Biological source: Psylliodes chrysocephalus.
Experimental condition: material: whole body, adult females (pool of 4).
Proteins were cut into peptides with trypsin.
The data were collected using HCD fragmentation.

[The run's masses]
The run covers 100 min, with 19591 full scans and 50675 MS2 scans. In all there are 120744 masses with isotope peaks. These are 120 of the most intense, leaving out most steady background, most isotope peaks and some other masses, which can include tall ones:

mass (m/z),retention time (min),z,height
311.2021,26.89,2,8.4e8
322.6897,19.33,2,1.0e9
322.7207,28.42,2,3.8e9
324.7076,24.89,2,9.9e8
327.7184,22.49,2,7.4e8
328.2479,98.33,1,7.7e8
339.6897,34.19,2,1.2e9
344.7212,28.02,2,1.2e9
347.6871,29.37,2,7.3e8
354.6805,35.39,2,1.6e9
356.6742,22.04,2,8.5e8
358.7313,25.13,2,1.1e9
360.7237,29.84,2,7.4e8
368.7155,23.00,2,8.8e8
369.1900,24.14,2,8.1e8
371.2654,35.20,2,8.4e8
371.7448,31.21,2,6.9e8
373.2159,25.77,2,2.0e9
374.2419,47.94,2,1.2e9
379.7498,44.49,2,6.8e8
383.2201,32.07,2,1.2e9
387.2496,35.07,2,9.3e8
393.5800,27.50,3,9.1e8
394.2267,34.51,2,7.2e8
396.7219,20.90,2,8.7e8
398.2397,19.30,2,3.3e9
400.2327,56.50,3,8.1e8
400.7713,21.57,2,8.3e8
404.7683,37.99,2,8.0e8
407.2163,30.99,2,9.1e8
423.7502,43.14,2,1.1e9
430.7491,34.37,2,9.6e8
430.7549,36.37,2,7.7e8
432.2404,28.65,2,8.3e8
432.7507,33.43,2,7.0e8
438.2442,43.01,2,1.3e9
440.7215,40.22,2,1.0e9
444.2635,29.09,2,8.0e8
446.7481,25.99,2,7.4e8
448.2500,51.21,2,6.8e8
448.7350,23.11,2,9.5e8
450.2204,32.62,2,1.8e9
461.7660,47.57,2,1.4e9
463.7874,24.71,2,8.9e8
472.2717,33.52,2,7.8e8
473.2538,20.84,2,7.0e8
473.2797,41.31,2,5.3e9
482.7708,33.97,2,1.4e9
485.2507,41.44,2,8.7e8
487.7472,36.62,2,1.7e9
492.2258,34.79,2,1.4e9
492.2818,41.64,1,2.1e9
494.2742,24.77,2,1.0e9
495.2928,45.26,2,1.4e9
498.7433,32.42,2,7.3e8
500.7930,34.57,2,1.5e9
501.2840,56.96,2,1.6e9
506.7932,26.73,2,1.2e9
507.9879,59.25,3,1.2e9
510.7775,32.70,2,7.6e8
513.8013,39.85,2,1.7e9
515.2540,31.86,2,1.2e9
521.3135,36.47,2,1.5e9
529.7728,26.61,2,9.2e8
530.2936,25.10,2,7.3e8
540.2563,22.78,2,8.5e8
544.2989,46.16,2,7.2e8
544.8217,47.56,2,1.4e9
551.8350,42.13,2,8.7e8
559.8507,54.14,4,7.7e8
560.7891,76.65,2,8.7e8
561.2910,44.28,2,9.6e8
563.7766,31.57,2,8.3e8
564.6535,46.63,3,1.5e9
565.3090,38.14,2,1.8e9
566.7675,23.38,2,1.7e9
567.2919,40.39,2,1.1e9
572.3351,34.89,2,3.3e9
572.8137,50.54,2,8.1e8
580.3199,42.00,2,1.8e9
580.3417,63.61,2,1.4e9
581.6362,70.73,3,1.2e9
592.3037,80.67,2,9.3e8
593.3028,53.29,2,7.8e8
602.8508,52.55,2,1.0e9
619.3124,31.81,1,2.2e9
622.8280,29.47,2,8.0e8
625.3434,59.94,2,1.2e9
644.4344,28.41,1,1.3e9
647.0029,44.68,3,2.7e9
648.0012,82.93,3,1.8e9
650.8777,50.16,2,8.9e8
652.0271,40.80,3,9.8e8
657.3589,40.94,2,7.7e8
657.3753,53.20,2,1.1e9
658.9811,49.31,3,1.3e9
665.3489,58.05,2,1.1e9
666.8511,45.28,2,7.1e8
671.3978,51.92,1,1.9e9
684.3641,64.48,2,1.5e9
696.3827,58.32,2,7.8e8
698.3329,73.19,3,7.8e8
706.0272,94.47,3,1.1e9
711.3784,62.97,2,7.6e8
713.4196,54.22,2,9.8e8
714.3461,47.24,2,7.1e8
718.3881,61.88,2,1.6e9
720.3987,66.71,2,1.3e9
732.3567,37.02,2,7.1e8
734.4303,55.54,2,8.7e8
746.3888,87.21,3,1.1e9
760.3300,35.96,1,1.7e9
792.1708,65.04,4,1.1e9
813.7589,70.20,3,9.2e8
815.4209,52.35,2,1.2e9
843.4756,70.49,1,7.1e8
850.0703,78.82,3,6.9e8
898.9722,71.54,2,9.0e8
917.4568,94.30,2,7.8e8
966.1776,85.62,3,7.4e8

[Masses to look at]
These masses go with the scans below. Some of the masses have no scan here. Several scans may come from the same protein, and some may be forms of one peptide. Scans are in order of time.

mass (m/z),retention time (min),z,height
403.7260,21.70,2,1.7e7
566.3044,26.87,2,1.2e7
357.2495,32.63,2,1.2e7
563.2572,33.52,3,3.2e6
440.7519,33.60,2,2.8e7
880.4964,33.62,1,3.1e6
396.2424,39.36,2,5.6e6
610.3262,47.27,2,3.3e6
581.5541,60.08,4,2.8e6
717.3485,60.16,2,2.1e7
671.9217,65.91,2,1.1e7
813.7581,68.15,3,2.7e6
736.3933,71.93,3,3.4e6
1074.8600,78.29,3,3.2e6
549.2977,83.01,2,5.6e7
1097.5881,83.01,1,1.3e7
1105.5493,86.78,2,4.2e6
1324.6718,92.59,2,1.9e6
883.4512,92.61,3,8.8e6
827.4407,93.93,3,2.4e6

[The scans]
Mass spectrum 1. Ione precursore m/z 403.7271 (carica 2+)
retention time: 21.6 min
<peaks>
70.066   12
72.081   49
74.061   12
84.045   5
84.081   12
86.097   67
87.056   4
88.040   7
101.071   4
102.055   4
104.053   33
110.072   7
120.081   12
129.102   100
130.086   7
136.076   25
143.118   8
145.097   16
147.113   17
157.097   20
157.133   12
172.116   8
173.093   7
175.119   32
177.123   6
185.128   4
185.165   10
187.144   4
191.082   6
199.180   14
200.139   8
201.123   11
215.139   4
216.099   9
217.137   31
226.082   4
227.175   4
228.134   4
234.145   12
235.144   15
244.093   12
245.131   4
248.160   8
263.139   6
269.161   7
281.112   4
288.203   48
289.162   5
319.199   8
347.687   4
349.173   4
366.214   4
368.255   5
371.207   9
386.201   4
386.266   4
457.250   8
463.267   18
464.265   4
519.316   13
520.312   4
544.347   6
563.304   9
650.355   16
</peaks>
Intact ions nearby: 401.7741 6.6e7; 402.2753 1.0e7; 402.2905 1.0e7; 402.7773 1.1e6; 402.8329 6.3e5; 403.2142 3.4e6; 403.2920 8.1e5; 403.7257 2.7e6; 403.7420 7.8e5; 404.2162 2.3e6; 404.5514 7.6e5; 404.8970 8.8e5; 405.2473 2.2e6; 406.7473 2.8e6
Peak assignments:
147.113	y1
248.160	y2
319.199	y3
519.316	y5
650.355	y6
157.097	b2
130.086	y1-NH3
366.214	y7-H2O^2
129.102	a2
145.097	int AT-CO
157.133	int IA-CO
173.093	int AT
185.128	int IA
201.123	int SI
72.081	imm V
74.061	imm T
84.081	imm K-NH3
86.097	imm L/I
104.053	imm M
Proposed sequence: GVMSIATK (0.75); else other (0.25)

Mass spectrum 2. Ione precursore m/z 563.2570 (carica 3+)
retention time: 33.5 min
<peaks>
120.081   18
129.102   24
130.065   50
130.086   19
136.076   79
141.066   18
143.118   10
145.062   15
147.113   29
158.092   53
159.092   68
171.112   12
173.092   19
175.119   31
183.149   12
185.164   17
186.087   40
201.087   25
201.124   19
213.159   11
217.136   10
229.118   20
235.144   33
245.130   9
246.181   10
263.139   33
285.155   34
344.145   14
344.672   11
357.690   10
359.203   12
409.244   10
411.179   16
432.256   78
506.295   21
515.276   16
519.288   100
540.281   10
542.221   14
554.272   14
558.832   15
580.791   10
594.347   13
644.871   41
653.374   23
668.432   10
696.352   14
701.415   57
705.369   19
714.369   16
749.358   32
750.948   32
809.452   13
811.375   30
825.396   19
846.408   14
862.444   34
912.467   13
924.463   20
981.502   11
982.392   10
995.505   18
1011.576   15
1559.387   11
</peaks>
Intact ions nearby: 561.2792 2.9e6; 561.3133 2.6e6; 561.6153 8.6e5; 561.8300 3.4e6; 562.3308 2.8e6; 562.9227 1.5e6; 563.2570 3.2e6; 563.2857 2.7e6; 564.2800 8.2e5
Peak assignments:
175.119	y1
432.256	y4
519.288	y5
705.369	y6
411.179	b3
542.221	b4
982.392	b7
158.092	y1-NH3
344.672	y6-NH3^2
136.076	imm Y
159.092	imm W
Proposed sequence: LC[Carbamidomethyl]HMYYNWSGTVR with an M+1 precursor (0.99)

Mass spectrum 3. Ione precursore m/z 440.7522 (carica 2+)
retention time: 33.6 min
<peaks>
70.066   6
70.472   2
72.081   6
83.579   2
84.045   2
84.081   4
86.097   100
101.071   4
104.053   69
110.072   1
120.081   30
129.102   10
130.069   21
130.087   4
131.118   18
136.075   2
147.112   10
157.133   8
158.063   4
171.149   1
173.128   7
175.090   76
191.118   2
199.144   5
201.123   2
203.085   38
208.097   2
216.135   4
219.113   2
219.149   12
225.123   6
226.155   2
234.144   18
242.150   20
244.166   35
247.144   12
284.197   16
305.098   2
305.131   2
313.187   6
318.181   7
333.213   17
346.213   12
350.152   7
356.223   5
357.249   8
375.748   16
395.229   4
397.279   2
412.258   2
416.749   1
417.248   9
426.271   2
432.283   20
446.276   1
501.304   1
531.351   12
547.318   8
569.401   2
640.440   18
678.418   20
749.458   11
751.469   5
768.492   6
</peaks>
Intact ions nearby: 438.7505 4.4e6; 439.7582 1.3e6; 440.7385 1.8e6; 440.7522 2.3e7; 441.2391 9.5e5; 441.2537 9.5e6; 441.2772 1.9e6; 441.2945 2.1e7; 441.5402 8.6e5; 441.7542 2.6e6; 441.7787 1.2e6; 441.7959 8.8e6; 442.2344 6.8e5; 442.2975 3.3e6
Peak assignments:
147.112	y1
234.144	y2
333.213	y3
432.283	y4
531.351	y5
678.418	y6
749.458	y7
203.085	b2
350.152	b3
129.102	y1-H2O
130.087	y1-NH3
216.135	y2-H2O
175.090	a2
171.149	int VV-CO
191.118	int AF-CO
199.144	int VV
219.113	int AF
219.149	int FV-CO
247.144	int FV
318.181	int AFV
346.213	int FVV
417.248	int AFVV
72.081	imm V
84.081	imm K-NH3
104.053	imm M
120.081	imm F
Proposed sequence: MAFVVVSK (0.99)

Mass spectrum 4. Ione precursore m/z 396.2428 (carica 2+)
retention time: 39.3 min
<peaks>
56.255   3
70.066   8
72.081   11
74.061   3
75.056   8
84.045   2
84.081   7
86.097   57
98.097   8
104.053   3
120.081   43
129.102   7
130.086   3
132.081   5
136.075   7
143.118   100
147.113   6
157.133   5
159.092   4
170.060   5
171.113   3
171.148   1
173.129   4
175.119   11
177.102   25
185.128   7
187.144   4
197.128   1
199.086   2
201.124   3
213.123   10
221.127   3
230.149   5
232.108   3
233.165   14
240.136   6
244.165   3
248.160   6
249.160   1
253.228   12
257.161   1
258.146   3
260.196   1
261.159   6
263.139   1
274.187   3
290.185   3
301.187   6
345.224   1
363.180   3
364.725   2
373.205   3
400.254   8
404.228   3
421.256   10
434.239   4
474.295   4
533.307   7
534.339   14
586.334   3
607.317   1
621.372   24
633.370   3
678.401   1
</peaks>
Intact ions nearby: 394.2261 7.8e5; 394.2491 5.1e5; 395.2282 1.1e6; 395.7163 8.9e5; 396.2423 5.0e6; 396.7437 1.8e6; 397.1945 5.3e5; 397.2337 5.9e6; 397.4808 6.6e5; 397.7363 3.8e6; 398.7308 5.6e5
Peak assignments:
175.119	y1
274.187	y2
621.372	y5
171.113	b2
257.161	y2-NH3
143.118	a2
290.185	a3
173.129	int SL-CO
201.124	int SL
72.081	imm V
86.097	imm L/I
120.081	imm F
Proposed sequence: LGFSLVR (0.80); else LGSFLVR (0.10)

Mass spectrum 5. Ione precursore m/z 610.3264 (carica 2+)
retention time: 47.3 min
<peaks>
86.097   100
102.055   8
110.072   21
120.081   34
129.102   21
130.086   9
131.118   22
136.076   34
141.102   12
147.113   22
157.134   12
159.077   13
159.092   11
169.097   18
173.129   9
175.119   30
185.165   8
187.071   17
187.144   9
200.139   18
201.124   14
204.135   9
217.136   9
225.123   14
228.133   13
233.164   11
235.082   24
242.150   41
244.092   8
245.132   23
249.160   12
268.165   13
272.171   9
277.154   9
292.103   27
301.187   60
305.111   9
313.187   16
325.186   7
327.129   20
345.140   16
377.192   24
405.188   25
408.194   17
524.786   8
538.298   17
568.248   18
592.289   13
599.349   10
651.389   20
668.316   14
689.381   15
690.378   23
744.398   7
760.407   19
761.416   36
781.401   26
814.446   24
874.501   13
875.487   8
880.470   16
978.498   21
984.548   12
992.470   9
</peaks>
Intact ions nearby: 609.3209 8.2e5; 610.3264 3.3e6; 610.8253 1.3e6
Peak assignments:
147.113	y1
204.135	y2
301.187	y3
744.398	y7
978.498	y9
242.150	b2
313.187	b3
129.102	y1-H2O
130.086	y1-NH3
225.123	b2-NH3
268.165	int LPG
86.097	imm L/I
136.076	imm Y
159.092	imm W
Proposed sequence: LQAYGWSLPGK (0.99)

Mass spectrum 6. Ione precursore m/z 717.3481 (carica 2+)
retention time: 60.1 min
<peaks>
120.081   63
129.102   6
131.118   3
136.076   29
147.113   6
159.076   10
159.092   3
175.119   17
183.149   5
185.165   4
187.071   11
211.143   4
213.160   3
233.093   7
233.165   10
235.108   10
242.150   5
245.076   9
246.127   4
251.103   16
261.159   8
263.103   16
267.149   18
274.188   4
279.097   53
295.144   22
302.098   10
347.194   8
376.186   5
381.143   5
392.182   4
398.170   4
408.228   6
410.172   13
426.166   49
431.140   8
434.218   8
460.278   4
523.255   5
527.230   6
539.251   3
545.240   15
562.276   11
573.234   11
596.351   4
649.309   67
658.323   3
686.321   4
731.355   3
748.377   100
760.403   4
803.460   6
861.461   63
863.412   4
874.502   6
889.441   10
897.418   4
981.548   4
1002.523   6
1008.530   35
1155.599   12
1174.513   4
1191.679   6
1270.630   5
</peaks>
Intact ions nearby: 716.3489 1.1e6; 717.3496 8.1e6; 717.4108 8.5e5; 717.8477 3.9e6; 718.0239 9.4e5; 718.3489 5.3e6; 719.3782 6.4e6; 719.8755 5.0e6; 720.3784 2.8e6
Peak assignments:
175.119	y1
274.188	y2
434.218	y3
562.276	y4
649.309	y5
748.377	y6
861.461	y7
1008.530	y8
1155.599	y9
1270.630	y10
279.097	b2
426.166	b3
573.234	b4
686.321	b5
731.355	y6-NH3
251.103	a2
398.170	a3
545.240	a4
658.323	a5
185.165	int IV-CO
213.160	int IV
233.165	int FI-CO
235.108	int DF-CO
261.159	int FI
263.103	int DF
267.149	int FF-CO
295.144	int FF
408.228	int FFI
410.172	int DFF
523.255	int DFFI
120.081	imm F
136.076	imm Y
Proposed sequence: YDFFIVSQC[Carbamidomethyl]VR (0.99)

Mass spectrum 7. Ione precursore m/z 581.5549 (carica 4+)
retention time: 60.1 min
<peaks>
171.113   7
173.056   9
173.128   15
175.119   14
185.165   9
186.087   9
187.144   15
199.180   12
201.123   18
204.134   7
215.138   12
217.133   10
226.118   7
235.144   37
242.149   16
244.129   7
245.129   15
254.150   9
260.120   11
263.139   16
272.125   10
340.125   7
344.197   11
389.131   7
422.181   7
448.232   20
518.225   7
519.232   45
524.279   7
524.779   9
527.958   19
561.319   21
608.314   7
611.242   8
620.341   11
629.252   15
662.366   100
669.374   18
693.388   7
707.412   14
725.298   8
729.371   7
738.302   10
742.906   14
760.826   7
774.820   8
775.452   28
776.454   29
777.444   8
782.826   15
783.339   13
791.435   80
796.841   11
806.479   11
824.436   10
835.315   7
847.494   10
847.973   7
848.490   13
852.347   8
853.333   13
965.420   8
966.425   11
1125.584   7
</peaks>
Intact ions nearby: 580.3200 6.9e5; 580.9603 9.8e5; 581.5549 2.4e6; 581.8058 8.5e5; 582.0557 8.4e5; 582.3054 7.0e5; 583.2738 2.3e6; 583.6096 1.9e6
Peak assignments:
1125.584	y9
669.374	y11^2
742.906	y12^2
791.435	y13^2
527.958	y13^3
847.973	y14^2
173.056	b2
272.125	b3
629.252	b7
611.242	b7-H2O
244.129	a3
344.197	int PFV
Proposed sequence: DGVGDGQLPFVIEHEVENIKK (0.90)
Further peaks fit a co-eluting peptide: YVTDGDSNLITLC[Carbamidomethyl]IR, charge 3, m/z 580.63; its peaks: y1 175.119, b2 263.139, y3 448.232, y4 561.319, y5 662.366, y6 775.452, b9 965.420

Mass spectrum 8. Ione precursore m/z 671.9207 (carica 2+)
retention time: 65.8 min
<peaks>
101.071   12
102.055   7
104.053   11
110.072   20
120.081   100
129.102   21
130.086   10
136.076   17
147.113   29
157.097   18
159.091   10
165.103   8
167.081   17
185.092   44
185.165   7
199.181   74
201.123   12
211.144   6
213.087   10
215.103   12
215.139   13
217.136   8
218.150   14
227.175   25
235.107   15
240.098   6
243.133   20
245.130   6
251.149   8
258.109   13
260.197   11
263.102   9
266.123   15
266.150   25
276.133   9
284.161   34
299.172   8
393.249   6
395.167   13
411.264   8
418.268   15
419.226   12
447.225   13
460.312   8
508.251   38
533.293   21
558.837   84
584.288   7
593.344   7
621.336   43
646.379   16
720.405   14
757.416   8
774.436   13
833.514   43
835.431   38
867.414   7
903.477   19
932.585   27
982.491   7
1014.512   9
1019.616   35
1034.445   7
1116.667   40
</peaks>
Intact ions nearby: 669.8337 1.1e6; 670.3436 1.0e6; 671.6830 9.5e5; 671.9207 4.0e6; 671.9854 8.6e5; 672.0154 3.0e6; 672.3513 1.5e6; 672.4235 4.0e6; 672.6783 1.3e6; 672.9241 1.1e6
Peak assignments:
147.113	y1
260.197	y2
460.312	y4
833.514	y7
932.585	y8
1019.616	y9
1116.667	y10
558.837	y10^2
227.175	b2
411.264	b4
129.102	y1-H2O
130.086	y1-NH3
393.249	b4-H2O
199.181	a2
266.150	int PSV-H2O
284.161	int PSV
447.225	int PSVY
136.076	imm Y
Proposed sequence: IIPSVYPISIIK (0.99)
Further peaks fit a co-eluting peptide: HQEIIVDFQEQIDSLAK, charge 3, m/z 671.68; its peaks: y2 218.150, b2 266.123, b3 395.167, y4 418.268, b4 508.251, y5 533.293, b5 621.336, y6 646.379, b6 720.405, y7 774.436, b7 835.431, y8 903.477

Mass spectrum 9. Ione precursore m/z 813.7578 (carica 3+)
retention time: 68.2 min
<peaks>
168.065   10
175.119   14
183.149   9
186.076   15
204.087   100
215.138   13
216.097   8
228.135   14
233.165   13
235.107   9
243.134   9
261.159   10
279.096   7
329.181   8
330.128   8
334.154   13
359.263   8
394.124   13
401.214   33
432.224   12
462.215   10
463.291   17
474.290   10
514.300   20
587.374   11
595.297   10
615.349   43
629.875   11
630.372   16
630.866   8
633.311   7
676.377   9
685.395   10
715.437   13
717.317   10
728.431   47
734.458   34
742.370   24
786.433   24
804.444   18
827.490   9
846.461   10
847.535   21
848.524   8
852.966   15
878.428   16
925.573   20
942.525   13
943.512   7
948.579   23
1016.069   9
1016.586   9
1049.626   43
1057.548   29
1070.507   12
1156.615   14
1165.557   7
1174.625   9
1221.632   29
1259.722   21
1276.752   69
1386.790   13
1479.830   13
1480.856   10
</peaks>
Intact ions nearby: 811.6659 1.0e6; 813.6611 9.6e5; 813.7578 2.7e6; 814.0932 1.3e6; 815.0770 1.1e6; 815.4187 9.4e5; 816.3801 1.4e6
Peak assignments:
175.119	y1
401.214	y3
514.300	y4
615.349	y5
728.431	y6
827.490	y7
942.525	y8
1057.548	y9
1156.615	y10
804.444	y15^2
852.966	y16^2
261.159	b2
717.317	b7-NH3
1165.557	b12-H2O
233.165	a2
330.128	int VDD
Proposed sequence: IFTSNGNPPPGTVVDDVITLPER with an M+1 precursor (0.98)

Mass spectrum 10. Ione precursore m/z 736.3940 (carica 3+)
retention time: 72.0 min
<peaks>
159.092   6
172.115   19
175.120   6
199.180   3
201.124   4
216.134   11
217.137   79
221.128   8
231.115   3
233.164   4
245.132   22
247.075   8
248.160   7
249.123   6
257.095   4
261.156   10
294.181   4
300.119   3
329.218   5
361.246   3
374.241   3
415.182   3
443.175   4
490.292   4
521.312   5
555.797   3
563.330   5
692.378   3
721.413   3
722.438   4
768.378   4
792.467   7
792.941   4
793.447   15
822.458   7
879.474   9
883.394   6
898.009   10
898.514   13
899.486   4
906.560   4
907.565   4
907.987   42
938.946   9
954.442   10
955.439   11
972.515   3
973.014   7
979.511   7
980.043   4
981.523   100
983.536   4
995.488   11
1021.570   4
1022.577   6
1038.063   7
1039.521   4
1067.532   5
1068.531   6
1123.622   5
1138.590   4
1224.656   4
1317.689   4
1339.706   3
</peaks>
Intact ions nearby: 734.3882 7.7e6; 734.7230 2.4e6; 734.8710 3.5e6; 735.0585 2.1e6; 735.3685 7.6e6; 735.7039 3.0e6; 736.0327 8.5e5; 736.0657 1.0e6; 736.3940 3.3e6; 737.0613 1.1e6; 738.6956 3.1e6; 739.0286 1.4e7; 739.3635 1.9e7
Peak assignments:
175.120	y1
563.330	y4
692.378	y5
979.511	y7
1317.689	y10
822.458	y13^2
879.474	y14^2
907.987	y15^2
981.523	y16^2
1038.063	y17^2
245.132	b2
899.486	y15-NH3^2
972.515	y16-H2O^2
973.014	y16-NH3^2
217.137	a2
159.092	imm W
Proposed sequence: MIFGNGLRPQIWTEFIQR with an M+1 precursor (0.99)

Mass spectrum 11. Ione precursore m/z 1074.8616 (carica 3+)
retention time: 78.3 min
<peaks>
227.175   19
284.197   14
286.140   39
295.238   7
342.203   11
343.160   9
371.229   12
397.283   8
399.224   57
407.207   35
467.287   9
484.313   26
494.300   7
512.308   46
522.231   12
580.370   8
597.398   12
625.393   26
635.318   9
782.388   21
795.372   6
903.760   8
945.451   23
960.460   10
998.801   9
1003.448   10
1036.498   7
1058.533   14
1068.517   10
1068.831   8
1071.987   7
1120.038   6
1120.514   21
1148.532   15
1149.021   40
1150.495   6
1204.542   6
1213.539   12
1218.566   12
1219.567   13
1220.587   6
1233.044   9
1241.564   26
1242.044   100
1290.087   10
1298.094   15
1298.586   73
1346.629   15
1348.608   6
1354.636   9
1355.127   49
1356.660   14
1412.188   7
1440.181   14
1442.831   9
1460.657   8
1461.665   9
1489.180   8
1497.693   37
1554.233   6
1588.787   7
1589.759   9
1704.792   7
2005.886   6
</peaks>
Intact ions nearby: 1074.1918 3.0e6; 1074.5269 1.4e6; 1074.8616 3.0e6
Peak assignments: nothing assigned
Proposed sequence: no confident match
Seems to contain ions of: ILDGLLLGEGPHWDDKNQC[Carbamidomethyl]LYFLDMTR, charge 3, m/z 1073.86; its peaks: b2 227.175, b3 342.203, b4 399.224, y3 407.207, b5 512.308, y4 522.231, b6 625.393, y5 635.318, y6 782.388, y7 945.451, y8 1058.533, y9 1218.566, y10 1346.629, y11 1460.657

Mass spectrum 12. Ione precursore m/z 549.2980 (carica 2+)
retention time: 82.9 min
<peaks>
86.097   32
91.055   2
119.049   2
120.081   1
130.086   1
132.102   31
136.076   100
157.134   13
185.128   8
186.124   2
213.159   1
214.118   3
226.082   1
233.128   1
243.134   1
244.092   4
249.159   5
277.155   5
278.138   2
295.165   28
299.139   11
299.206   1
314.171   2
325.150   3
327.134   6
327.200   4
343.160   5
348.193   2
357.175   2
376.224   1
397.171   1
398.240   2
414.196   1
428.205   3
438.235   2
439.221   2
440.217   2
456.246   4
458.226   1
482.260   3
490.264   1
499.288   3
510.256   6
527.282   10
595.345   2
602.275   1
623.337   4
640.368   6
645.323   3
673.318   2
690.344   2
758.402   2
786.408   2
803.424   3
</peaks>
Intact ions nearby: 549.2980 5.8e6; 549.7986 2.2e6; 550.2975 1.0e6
Peak assignments:
132.102	y1
295.165	y2
458.226	y3
185.128	b2
314.171	b3
527.282	b5
640.368	b6
803.424	b7
277.155	y2-H2O
440.217	y3-H2O
510.256	b5-NH3
623.337	b6-NH3
786.408	b7-NH3
157.134	a2
499.288	a5
186.124	int NV-CO
213.159	int VL
214.118	int NV
226.082	int EN-H2O
243.134	int LE
244.092	int EN
299.139	int YY-CO
325.150	int ENV-H2O
327.134	int YY
327.200	int NVL
343.160	int ENV
357.175	int LEN
376.224	int VLY
456.246	int LENV
490.264	int NVLY
86.097	imm L/I
136.076	imm Y
Proposed sequence: ALENVLYYL (0.99)

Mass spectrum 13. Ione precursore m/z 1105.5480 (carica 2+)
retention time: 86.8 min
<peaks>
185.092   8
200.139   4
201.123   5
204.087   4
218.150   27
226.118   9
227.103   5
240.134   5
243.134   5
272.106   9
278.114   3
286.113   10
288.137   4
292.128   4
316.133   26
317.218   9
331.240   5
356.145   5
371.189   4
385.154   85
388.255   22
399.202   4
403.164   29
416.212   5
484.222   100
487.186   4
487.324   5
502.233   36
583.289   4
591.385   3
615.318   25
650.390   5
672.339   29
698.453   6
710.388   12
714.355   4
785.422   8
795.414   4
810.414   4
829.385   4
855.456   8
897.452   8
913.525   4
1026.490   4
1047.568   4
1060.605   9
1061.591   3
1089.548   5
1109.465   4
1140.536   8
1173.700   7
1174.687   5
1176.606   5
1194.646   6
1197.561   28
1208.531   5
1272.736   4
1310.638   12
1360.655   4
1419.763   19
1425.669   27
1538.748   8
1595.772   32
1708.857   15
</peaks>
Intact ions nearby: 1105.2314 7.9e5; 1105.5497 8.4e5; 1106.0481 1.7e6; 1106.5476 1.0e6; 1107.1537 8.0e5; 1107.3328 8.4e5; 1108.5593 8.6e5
Peak assignments: nothing assigned
Proposed sequence: unassigned

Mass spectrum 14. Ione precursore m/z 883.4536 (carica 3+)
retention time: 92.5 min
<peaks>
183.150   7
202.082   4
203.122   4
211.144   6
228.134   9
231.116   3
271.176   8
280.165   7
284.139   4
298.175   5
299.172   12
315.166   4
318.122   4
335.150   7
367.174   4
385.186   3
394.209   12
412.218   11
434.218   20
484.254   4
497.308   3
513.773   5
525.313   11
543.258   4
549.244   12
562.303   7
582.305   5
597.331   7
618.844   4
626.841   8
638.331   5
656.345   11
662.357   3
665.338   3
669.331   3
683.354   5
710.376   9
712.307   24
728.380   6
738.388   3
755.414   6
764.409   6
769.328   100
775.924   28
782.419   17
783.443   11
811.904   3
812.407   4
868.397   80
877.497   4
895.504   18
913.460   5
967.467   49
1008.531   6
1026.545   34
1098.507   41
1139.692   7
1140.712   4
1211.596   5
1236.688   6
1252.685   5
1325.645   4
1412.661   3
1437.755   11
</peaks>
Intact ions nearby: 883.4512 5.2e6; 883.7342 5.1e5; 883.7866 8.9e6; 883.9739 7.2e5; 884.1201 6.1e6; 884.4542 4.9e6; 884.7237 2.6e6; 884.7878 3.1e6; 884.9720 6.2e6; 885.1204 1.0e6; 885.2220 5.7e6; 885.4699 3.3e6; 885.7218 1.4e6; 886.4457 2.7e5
Peak assignments:
335.150	y2
434.218	y3
549.244	y4
712.307	y5
769.328	y6
868.397	y7
967.467	y8
1098.507	y9
1211.596	y10
1325.645	y11
1412.661	y12
811.904	y14^2
228.134	b3
299.172	b4
582.305	b6
683.354	b7
782.419	b8
895.504	b9
1026.545	b10
1236.688	b12
1437.755	b14
318.122	y2-NH3
665.338	b7-H2O
764.409	b8-H2O
877.497	b9-H2O
1008.531	b10-H2O
271.176	a4
183.150	int PL-CO
202.082	int SN
203.122	int MV-CO
211.144	int PL
231.116	int MV
280.165	int PLS-H2O
284.139	int PW
298.175	int PLS
315.166	int LSN
367.174	int PWT-H2O
385.186	int PWT
412.218	int PLSN
484.254	int PWTV
656.345	int PLSNLM
728.380	int PWTVLM
812.407	y14^2 M+1
Proposed sequence: IGGAPWTVLMPLSNLMVVGYDVC[Carbamidomethyl]R (0.99)

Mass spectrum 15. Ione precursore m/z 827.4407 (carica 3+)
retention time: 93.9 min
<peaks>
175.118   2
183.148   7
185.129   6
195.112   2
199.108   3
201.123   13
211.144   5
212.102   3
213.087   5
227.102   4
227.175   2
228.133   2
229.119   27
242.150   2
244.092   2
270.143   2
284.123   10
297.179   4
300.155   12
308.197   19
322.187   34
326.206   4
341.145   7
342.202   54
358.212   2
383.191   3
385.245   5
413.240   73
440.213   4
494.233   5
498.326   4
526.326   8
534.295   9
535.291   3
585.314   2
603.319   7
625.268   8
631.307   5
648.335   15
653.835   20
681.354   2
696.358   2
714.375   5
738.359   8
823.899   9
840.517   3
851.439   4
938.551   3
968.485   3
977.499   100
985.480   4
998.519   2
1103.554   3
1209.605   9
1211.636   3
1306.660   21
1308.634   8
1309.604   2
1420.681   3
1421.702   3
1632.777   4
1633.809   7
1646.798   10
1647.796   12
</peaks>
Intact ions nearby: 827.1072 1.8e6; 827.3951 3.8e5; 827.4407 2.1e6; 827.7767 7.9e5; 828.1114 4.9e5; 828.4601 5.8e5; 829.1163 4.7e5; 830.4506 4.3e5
Peak assignments:
175.118	y1
322.187	y2
494.233	y4
625.268	y5
738.359	y6
851.439	y7
998.519	y8
1209.605	y10
1306.660	y11
653.835	y11^2
1646.798	y14
823.899	y14^2
977.499	y17^2
229.119	b2
342.202	b3
413.240	b4
526.326	b5
968.485	y17-H2O^2
201.123	a2
385.245	a4
498.326	a5
183.148	int IP-CO
185.129	int IA
195.112	int PP
199.108	int PE-CO
211.144	int IP
212.102	int NP
227.102	int PE
227.175	int LI
244.092	int EN
308.197	int IPP
341.145	int PEN
534.295	int PPLPE
648.335	int PPLPEN
1647.796	y14 M+1
Proposed sequence: DLIAIPPLPENPPNFLIMGDFR with an M+1 precursor (0.99)

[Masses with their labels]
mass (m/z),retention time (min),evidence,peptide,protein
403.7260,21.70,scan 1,GVMSIATK (uncertain),"Piwi (A0A9P0D8T4), if the peptide is right"
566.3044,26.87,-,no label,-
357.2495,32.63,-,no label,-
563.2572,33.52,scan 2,LC[Carbamidomethyl]HMYYNWSGTVR with an M+1 precursor,Piwi (A0A9P0D8T4)
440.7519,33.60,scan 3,MAFVVVSK,Piwi (A0A9P0D8T4)
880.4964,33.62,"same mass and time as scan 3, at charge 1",MAFVVVSK,Piwi (A0A9P0D8T4)
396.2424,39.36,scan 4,LGFSLVR (uncertain),"JNK-interacting protein 3 (A0A9P0CUV2), if the peptide is right"
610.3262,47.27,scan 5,LQAYGWSLPGK,JNK-interacting protein 3 (A0A9P0CUV2)
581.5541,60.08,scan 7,DGVGDGQLPFVIEHEVENIKK,Piwi (A0A9P0D8T4)
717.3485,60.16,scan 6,YDFFIVSQC[Carbamidomethyl]VR,Piwi (A0A9P0D8T4)
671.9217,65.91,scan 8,IIPSVYPISIIK,long-chain-fatty-acid--CoA ligase (A0A9P0D1U8)
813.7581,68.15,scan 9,IFTSNGNPPPGTVVDDVITLPER with an M+1 precursor,Piwi (A0A9P0D8T4)
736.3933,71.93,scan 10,MIFGNGLRPQIWTEFIQR with an M+1 precursor,long-chain-fatty-acid--CoA ligase (A0A9P0D1U8)
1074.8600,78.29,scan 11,no label,-
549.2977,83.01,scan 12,ALENVLYYL,Piwi (A0A9P0D8T4)
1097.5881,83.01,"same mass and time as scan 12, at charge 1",ALENVLYYL,Piwi (A0A9P0D8T4)
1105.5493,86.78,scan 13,no label,-
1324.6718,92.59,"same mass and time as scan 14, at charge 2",IGGAPWTVLMPLSNLMVVGYDVC[Carbamidomethyl]R,Piwi (A0A9P0D8T4)
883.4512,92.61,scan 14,IGGAPWTVLMPLSNLMVVGYDVC[Carbamidomethyl]R,Piwi (A0A9P0D8T4)
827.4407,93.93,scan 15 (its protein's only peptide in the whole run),DLIAIPPLPENPPNFLIMGDFR with an M+1 precursor,Huntingtin-interacting protein 1 (A0A9P0CQH9) (rests on one peptide)

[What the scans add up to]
- Scans 2, 3, 6, 7, 9, 12 and 14: 7 peptides of Piwi (PSYICH_LOCUS14431, A0A9P0D8T4). These scans cover residues 651-674, 741-761, 775-782, 788-821, 851-863 and 889-897 of its 897 residues. Scan 1 may belong here too.
- Scans 8 and 10: 2 peptides of long-chain-fatty-acid--CoA ligase (PSYICH_LOCUS8477, A0A9P0D1U8). These scans cover residues 418-435 and 470-481 of its 704 residues.